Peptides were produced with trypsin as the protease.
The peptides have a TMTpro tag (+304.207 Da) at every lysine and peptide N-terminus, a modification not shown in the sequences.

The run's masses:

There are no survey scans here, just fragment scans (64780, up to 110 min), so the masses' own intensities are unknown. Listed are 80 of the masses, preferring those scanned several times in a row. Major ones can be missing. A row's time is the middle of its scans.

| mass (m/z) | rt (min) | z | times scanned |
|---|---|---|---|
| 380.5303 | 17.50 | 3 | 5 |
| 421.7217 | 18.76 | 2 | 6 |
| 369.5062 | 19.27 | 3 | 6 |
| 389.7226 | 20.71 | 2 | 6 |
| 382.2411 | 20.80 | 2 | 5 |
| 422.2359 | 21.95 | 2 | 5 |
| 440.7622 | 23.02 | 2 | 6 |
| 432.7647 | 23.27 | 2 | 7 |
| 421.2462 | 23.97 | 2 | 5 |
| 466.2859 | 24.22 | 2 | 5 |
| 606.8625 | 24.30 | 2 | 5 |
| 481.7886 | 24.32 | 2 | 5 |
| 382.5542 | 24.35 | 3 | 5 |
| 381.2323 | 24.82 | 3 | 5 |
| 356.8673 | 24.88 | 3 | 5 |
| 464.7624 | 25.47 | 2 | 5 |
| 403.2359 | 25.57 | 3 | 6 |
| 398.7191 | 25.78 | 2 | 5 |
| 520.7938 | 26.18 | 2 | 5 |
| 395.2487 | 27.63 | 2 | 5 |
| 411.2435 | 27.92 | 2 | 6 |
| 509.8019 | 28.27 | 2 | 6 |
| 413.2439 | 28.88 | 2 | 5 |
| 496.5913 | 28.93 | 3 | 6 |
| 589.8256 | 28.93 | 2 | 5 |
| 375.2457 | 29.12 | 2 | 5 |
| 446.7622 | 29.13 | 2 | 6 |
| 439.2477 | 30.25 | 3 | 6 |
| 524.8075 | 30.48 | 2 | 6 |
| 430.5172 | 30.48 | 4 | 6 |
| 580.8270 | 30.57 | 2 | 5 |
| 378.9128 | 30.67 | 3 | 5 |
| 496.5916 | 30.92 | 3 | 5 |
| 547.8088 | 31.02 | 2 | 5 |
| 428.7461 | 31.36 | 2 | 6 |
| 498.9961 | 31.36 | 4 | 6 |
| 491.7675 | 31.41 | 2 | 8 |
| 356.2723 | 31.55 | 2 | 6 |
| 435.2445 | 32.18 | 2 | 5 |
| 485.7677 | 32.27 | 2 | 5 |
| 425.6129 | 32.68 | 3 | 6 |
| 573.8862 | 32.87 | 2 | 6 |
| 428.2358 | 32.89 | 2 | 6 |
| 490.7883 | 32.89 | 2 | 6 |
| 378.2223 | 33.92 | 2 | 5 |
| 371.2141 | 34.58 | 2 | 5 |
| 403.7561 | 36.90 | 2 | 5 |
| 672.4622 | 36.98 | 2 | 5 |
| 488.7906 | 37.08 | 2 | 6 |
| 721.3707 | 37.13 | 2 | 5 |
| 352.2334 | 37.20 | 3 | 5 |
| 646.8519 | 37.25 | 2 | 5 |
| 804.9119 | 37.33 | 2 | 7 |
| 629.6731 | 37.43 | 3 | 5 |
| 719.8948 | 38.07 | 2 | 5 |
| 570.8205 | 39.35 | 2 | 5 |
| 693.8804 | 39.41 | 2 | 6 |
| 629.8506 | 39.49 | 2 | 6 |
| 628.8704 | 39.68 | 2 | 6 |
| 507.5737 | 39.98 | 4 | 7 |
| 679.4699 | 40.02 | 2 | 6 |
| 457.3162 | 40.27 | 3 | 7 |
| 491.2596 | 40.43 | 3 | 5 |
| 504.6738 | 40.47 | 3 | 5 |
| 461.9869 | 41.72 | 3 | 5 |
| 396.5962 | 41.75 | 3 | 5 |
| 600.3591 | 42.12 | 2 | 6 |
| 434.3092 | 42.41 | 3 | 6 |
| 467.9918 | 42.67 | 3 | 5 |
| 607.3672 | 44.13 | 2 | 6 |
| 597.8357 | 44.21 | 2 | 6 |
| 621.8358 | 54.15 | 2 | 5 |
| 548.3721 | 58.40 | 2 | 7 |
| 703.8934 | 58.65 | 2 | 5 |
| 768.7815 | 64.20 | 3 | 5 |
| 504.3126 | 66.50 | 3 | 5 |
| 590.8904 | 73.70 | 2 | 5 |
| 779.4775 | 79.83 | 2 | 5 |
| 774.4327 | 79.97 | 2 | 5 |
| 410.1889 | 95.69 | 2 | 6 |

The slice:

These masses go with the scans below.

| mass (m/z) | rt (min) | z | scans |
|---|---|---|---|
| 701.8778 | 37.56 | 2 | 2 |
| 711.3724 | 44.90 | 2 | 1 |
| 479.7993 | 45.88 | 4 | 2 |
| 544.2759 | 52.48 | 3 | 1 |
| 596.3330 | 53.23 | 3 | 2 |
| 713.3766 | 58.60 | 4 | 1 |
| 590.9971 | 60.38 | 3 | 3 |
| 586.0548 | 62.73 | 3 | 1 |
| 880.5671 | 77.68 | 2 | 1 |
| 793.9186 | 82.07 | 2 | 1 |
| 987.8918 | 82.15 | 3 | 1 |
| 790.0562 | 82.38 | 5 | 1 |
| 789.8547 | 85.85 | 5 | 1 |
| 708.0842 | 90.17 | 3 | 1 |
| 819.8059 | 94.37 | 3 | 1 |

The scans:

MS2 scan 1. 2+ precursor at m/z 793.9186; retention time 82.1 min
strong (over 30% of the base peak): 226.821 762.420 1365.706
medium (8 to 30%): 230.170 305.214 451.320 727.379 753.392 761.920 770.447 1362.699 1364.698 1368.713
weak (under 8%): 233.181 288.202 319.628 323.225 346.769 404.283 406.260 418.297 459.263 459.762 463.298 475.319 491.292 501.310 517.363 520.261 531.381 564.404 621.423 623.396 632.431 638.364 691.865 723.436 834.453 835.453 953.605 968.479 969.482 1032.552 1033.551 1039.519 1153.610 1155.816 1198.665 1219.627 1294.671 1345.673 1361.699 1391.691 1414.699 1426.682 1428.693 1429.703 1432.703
Proposed peptide: WFDSQALM(ox)LR
Conf.: strong, 90%
Lower-ranked matches: none found
Interpreted peaks: y2 (288.202), y7 (834.453), b1 (491.292), b2 (638.364), b3 (753.392), b5 (968.479), b6 (1039.519), y9-CH4SO (1032.552), a1 (463.298), precursor-CH4SO²⁺ (761.920), whole tag (305.214)

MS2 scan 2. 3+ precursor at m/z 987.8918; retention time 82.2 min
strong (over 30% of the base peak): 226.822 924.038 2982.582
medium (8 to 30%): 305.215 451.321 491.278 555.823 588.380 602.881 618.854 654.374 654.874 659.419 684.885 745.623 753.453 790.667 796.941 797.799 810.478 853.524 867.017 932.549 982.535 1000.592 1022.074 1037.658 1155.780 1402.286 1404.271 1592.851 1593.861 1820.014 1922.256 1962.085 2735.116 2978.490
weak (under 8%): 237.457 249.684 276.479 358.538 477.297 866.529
Proposed peptide: RTNVSNIFAIGDIAGQPMLAHK
Conf.: strong, 90%
Lower-ranked matches: none found
Interpreted peaks: y1 (451.321), y2 (588.380), y3 (659.419), y6 (1000.592), b8²⁺ (618.854), b9²⁺ (654.374), b12 (1592.851), b12²⁺ (796.941), b16 (1962.085), whole tag (305.215), b9²⁺ isotope (654.874), b12 isotope (1593.861)

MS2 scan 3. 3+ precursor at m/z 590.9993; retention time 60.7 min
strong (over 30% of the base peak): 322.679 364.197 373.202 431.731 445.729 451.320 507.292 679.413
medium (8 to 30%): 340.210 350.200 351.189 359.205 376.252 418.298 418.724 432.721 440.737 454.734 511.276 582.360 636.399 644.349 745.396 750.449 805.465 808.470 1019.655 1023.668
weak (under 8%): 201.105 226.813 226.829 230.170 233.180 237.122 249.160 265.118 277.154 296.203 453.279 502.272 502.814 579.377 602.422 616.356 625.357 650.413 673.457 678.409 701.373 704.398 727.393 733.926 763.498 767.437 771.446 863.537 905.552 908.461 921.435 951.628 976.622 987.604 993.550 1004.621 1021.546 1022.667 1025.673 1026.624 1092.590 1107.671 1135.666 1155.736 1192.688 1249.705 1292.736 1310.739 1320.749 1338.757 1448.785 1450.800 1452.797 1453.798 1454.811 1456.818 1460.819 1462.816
Proposed peptide: AMHTYLAPMK
Conf.: very strong, 99%
Lower-ranked matches: none found
Interpreted peaks: y1 (451.320), y2 (582.360), y3 (679.413), y3²⁺ (340.210), y4 (750.449), y5 (863.537), b1 (376.252), b2 (507.292), b3 (644.349), b3²⁺ (322.679), b4 (745.396), b4²⁺ (373.202), b5 (908.461), b5²⁺ (454.734), b6 (1021.546), b6²⁺ (511.276), b7 (1092.590), b4-H2O (727.393), b4-H2O²⁺ (364.197), b5-H2O²⁺ (445.729), b6-H2O²⁺ (502.272), a3 (616.356), a6 (993.550), int. TY-CO (237.122), int. YL-CO (249.160), int. TY (265.118), int. YL (277.154)

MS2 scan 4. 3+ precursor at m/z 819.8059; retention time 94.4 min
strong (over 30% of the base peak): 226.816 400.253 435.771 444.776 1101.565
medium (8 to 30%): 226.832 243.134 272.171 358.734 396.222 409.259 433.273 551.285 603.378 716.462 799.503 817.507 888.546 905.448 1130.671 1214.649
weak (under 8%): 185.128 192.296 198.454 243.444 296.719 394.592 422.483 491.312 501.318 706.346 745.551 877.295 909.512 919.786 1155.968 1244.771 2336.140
Proposed peptide: QLGITALELLPVAQFASEPR
Conf.: very strong, 99%
Lower-ranked matches: none found
Interpreted peaks: y2 (272.171), y6 (706.346), y8 (905.448), y10 (1101.565), y10²⁺ (551.285), y11 (1214.649), b1 (433.273), b3 (603.378), b4 (716.462), b5 (817.507), b6 (888.546), b8 (1130.671), b5-H2O (799.503), int. AL (185.128), int. LE (243.134), int. PVAQ (396.222)

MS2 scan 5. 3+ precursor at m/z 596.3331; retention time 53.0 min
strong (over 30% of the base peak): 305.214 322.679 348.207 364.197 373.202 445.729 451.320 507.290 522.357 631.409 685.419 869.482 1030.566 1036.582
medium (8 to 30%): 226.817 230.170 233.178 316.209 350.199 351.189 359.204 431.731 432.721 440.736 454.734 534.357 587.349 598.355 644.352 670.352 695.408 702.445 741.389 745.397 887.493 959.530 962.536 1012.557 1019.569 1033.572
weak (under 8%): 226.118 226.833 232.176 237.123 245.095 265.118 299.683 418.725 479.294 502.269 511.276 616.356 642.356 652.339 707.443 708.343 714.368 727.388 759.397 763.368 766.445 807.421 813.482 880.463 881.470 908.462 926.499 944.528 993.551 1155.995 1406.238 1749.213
Compared with scan 3, this peptide measures about 16.00 Da heavier. Shared peaks include that scan's b3, b3²⁺, b4, b4²⁺, b5, b5²⁺, b6²⁺ and y1. Shifted by that mass, divided by the ion's charge: scan 3's y2 to 598.355, y3 to 695.408, y3²⁺ to 348.207, y4 to 766.445.
Proposed peptide: AMHTYLAPM(ox)K
Conf.: very strong, 99%
Lower-ranked matches: none found
Interpreted peaks: y1 (451.320), y2 (598.355), y2²⁺ (299.683), y3 (695.408), y3²⁺ (348.207), y4 (766.445), b2 (507.290), b3 (644.352), b3²⁺ (322.679), b4 (745.397), b4²⁺ (373.202), b5 (908.462), b5²⁺ (454.734), b6²⁺ (511.276), y2-CH4SO (534.357), y3-CH4SO (631.409), y3-CH4SO²⁺ (316.209), y4-CH4SO (702.445), b4-H2O (727.388), b4-H2O²⁺ (364.197), b5-H2O²⁺ (445.729), b6-H2O²⁺ (502.269), a2 (479.294), a3 (616.356), a5 (880.463), whole tag (305.214), a5 isotope (881.470)

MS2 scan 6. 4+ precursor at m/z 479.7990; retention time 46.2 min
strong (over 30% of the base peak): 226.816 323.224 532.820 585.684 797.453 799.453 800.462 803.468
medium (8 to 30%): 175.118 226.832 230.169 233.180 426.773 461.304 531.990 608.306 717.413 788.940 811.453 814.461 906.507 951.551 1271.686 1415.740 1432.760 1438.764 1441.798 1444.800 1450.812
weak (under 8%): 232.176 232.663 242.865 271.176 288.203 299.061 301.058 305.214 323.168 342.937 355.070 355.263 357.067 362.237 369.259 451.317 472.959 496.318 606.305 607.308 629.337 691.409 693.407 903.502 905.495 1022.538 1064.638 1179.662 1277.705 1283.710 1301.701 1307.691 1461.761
Proposed peptide: KDAGKESLR
Conf.: weak, 60%
Lower-ranked matches: none found
Interpreted peaks: y1 (175.118), y2 (288.203), y7 (1064.638), y7²⁺ (532.820), y8 (1179.662), b1²⁺ (369.259), b2²⁺ (426.773), y2-NH3 (271.176), whole tag (305.214)

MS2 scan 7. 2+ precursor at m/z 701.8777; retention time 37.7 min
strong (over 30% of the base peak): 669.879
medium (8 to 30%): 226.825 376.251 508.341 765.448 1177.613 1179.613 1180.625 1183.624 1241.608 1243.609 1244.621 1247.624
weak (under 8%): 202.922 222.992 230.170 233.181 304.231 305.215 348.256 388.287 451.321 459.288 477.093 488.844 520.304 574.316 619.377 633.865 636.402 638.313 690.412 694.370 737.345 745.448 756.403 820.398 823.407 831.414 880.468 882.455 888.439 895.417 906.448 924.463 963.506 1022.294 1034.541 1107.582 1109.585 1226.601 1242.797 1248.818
Proposed peptide: AM(ox)DEQGK
Conf.: strong, 90%
Lower-ranked matches: none found
Interpreted peaks: y1 (451.321), y2 (508.341), y3 (636.402), y4 (765.448), y5 (880.468), b1 (376.251), b3 (638.313), b5 (895.417), y3-NH3 (619.377), y6-CH4SO (963.506), b2-CH4SO (459.288), b3-CH4SO (574.316), b5-CH4SO (831.414), b6-CH4SO (888.439), a1 (348.256), precursor-CH4SO²⁺ (669.879), whole tag (305.215)

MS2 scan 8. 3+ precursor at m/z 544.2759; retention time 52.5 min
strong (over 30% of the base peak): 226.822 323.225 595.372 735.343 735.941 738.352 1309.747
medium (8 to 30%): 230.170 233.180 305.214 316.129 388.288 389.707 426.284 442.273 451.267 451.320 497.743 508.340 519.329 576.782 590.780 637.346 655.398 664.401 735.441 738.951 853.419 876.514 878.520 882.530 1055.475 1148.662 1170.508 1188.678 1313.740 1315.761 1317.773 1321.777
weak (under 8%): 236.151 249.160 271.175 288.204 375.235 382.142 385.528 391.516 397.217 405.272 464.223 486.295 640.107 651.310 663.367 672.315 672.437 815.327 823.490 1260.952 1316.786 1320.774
Proposed peptide: RDSDESWYLR
Conf.: strong, 90%
Lower-ranked matches: none found
Interpreted peaks: y2 (288.204), y3 (451.267), y4 (637.346), y6 (853.419), y8 (1055.475), y9 (1170.508), b3 (663.367), b4²⁺ (389.707), b6²⁺ (497.743), b7²⁺ (590.780), b8²⁺ (672.315), y2-NH3 (271.175), whole tag (305.214)

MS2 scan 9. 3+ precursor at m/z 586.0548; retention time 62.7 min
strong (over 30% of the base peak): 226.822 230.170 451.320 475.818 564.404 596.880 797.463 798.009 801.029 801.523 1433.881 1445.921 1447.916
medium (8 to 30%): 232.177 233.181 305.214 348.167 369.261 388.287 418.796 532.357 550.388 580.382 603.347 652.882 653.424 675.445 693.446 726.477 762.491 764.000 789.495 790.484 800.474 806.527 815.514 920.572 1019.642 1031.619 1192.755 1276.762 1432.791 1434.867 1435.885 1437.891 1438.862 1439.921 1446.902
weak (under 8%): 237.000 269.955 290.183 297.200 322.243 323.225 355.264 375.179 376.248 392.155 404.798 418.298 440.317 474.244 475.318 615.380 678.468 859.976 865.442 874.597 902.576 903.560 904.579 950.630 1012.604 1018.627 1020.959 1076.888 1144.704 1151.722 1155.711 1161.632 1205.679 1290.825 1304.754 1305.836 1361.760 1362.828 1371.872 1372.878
Proposed peptide: KVNLELK
Conf.: very strong, 99%
Lower-ranked matches: none found
Interpreted peaks: y1 (451.320), y2 (564.404), y3 (693.446), y4 (806.527), y5 (920.572), y6 (1019.642), b1²⁺ (369.261), b2²⁺ (418.796), b3 (950.630), b3²⁺ (475.818), b4²⁺ (532.357), b5 (1192.755), b5²⁺ (596.880), b6 (1305.836), b6²⁺ (653.424), precursor-NH3³⁺ (580.382), whole tag (305.214)

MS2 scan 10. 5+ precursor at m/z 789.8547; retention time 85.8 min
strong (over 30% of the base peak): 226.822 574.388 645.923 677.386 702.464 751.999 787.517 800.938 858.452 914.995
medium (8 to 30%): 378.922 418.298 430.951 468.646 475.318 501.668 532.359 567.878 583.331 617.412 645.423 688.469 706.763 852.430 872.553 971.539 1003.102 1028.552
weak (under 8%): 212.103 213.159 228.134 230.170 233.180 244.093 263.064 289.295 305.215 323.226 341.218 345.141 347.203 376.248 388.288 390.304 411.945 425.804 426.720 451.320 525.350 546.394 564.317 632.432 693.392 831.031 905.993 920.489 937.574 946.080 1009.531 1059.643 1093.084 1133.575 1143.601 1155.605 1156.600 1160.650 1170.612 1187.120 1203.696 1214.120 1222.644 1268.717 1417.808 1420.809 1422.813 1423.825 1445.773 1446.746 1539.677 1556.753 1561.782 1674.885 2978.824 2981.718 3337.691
Proposed peptide: LKVNAVGLVASTENLINGSATKPGDVHTAR
Conf.: strong, 90%
Lower-ranked matches: none found
Interpreted peaks: y3 (347.203), y5 (583.331), y8 (852.430), y8²⁺ (426.720), y10²⁺ (693.392), y13²⁺ (800.938), b1 (418.298), b2²⁺ (425.804), b4²⁺ (532.359), b5²⁺ (567.878), b6²⁺ (617.412), b7²⁺ (645.923), b8²⁺ (702.464), b9²⁺ (751.999), b10²⁺ (787.517), b11²⁺ (831.031), b13²⁺ (946.080), b14²⁺ (1003.102), b15²⁺ (1059.643), y15-NH3²⁺ (905.993), b12-H2O²⁺ (872.553), b13-NH3²⁺ (937.574), a1 (390.304), int. LV (213.159), int. NL (228.134), int. EN (244.093), int. NLI (341.218), int. TEN (345.141), whole tag (305.215)

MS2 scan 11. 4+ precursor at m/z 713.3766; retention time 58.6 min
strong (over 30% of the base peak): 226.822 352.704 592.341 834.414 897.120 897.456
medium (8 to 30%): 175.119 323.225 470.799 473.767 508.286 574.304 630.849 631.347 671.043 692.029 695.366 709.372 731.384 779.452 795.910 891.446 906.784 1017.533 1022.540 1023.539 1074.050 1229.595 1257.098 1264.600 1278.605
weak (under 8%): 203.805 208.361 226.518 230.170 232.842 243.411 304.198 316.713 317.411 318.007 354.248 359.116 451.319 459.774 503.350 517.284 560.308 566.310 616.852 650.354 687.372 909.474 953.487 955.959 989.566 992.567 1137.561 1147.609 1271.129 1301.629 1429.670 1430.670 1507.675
Proposed peptide: RQDIESNLQ(deam)YDAGDKGIYR
Conf.: very strong, 99%
Lower-ranked matches: none found
Interpreted peaks: y1 (175.119), y4 (508.286), y5²⁺ (470.799), y8²⁺ (592.341), y10²⁺ (731.384), y11²⁺ (795.910), y13²⁺ (909.474), y16²⁺ (1074.050), b3²⁺ (352.704), b5²⁺ (473.767), b6²⁺ (517.284), b7 (1147.609), b7²⁺ (574.304), b8²⁺ (630.849), b9²⁺ (695.366), b11²⁺ (834.414), b14²⁺ (955.959), b3-NH3 (687.372), b8²⁺ isotope (631.347)

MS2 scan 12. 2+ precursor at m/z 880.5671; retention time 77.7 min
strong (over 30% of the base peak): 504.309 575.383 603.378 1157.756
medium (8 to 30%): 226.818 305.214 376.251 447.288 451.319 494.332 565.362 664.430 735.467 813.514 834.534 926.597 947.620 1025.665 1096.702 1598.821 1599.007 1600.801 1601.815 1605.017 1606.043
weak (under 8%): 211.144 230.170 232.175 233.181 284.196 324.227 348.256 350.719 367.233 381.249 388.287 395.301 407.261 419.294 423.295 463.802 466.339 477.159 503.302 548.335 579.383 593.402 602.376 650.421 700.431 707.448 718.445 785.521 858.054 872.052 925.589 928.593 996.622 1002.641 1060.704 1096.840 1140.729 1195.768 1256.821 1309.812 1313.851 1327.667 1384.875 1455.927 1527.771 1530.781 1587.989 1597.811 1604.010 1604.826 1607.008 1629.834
Proposed peptide: AAGVPIIVAVNK
Conf.: very strong, 99%
Lower-ranked matches: none found
Interpreted peaks: y1 (451.319), y2 (565.362), y3 (664.430), y4 (735.467), y5 (834.534), y6 (947.620), y7 (1060.704), y8 (1157.756), y8²⁺ (579.383), y9 (1256.821), y10 (1313.851), y11 (1384.875), b1 (376.251), b2 (447.288), b3 (504.309), b4 (603.378), b5 (700.431), b6 (813.514), b7 (926.597), b8 (1025.665), b9 (1096.702), b10 (1195.768), b11 (1309.812), y2-NH3 (548.335), y4-NH3 (718.445), y8-NH3 (1140.729), a1 (348.256), a2 (419.294), a4 (575.383), a6 (785.521), precursor-NH3²⁺ (872.052), int. PI (211.144), int. IVA (284.196), int. PII (324.227), int. GVPI (367.233), int. VPII (423.295), int. PIIVA (494.332), int. PIIVAV (593.402), whole tag (305.214)

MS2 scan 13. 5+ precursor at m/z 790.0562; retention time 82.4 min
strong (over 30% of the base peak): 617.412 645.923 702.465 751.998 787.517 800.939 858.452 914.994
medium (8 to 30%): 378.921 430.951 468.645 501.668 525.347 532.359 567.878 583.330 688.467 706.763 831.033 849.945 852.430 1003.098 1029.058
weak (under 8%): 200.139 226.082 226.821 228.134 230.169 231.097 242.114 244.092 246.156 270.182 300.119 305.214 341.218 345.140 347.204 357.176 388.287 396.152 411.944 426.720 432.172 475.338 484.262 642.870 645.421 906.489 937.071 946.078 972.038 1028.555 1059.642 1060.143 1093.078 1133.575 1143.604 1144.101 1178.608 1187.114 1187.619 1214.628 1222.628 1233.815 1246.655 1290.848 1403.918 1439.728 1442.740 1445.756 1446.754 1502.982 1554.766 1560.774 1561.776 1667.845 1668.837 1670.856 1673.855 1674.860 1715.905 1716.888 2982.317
Against scan 10, the neutral mass is about 1.01 Da heavier. Shared peaks include scan 10's b13²⁺, b14²⁺, b15²⁺, y3, y5, y8, y8²⁺ and y13²⁺.
Proposed peptide: LKVNAVGLVASTENLIN(deam)GSATKPGDVHTAR
Conf.: very strong, 98%
Lower-ranked matches: none found
Interpreted peaks: y2 (246.156), y3 (347.204), y4 (484.262), y5 (583.330), y8 (852.430), y8²⁺ (426.720), y9²⁺ (642.870), y13²⁺ (800.939), y14 (1715.905), y14²⁺ (858.452), y15²⁺ (914.994), y17²⁺ (1028.555), y18²⁺ (1093.078), y19²⁺ (1143.604), y20²⁺ (1187.114), y21²⁺ (1222.628), b3²⁺ (475.338), b4²⁺ (532.359), b5²⁺ (567.878), b6 (1233.815), b6²⁺ (617.412), b7 (1290.848), b7²⁺ (645.923), b8 (1403.918), b8²⁺ (702.465), b9 (1502.982), b9²⁺ (751.998), b10²⁺ (787.517), b11²⁺ (831.033), b13²⁺ (946.078), b14²⁺ (1003.098), b15²⁺ (1059.642), y14-NH3²⁺ (849.945), y15-NH3²⁺ (906.489), y20-NH3²⁺ (1178.608), b13-H2O²⁺ (937.071), int. NL-CO (200.139), int. EN-H2O (226.082), int. NL (228.134), int. TE (231.097), int. EN (244.092), int. VGL (270.182), int. NLI (341.218), int. TEN (345.140), int. ENL (357.176), int. STEN (432.172), whole tag (305.214), y17²⁺ isotope (1029.058), b15²⁺ isotope (1060.143), y19²⁺ isotope (1144.101), y20²⁺ isotope (1187.619)

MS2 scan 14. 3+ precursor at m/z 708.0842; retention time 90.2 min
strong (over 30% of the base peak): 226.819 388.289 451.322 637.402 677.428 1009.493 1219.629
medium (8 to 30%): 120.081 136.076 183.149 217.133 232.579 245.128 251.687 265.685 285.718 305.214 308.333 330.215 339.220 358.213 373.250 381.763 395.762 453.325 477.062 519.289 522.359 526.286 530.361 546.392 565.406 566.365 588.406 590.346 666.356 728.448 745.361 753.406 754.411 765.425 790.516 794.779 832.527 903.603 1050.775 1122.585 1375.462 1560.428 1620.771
Proposed peptide: no confident match

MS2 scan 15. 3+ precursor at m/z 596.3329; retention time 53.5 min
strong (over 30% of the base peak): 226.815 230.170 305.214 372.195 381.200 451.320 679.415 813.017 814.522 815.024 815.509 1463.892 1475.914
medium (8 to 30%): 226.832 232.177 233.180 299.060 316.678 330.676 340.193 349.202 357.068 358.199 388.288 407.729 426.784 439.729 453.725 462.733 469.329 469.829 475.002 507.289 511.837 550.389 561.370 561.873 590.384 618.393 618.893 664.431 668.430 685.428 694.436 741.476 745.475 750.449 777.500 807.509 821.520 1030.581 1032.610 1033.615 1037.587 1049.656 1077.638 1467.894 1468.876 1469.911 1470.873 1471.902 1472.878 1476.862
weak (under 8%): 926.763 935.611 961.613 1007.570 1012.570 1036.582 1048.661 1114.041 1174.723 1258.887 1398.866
Compared with scan 3, this peptide measures about 16.00 Da heavier. The peaks in common include that scan's y1, y3 and y4. Moved by the same mass, divided by the ion's charge: scan 3's b3²⁺ to 330.676, b4²⁺ to 381.200, b5²⁺ to 462.733.
Proposed peptide: AM(ox)HTYLAPMK
Conf.: strong, 95%
Lower-ranked matches: none found
Interpreted peaks: y1 (451.320), y3 (679.415), y4 (750.449), b3²⁺ (330.676), b4²⁺ (381.200), b5²⁺ (462.733), b4-H2O²⁺ (372.195), b5-H2O²⁺ (453.725), whole tag (305.214)

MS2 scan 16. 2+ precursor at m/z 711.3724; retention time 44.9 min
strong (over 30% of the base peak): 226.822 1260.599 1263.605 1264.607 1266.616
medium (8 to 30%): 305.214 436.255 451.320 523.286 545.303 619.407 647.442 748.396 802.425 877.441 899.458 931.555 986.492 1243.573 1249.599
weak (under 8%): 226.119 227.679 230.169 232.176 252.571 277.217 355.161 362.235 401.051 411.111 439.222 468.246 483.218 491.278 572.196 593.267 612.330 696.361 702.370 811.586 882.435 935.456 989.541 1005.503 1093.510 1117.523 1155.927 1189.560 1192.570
Proposed peptide: MSPQEQLER
Conf.: very strong, 99%
Lower-ranked matches: none found
Interpreted peaks: y4 (545.303), y7 (899.458), y8 (986.492), b1 (436.255), b2 (523.286), b4 (748.396), b5 (877.441), b6 (1005.503), y7-NH3 (882.435), precursor-H2O²⁺ (702.370), int. PQE (355.161), int. PQEQ (483.218), whole tag (305.214)

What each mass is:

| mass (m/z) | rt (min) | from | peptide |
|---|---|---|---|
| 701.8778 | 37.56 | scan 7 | AM(ox)DEQGK |
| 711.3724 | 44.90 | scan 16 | MSPQEQLER |
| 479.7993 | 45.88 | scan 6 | KDAGKESLR (uncertain) |
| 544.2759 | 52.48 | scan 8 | RDSDESWYLR |
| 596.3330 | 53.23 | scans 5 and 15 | AMHTYLAPM(ox)K |
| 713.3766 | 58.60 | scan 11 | RQDIESNLQ(deam)YDAGDKGIYR |
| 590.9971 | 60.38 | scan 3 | AMHTYLAPMK |
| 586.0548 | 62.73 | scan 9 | KVNLELK |
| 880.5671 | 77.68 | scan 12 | AAGVPIIVAVNK |
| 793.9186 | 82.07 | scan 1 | WFDSQALM(ox)LR |
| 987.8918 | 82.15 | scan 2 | RTNVSNIFAIGDIAGQPMLAHK |
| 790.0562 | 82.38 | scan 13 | LKVNAVGLVASTENLIN(deam)GSATKPGDVHTAR |
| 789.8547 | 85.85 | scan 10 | LKVNAVGLVASTENLINGSATKPGDVHTAR |
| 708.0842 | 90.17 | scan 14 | unlabelled |
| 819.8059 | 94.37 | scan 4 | QLGITALELLPVAQFASEPR |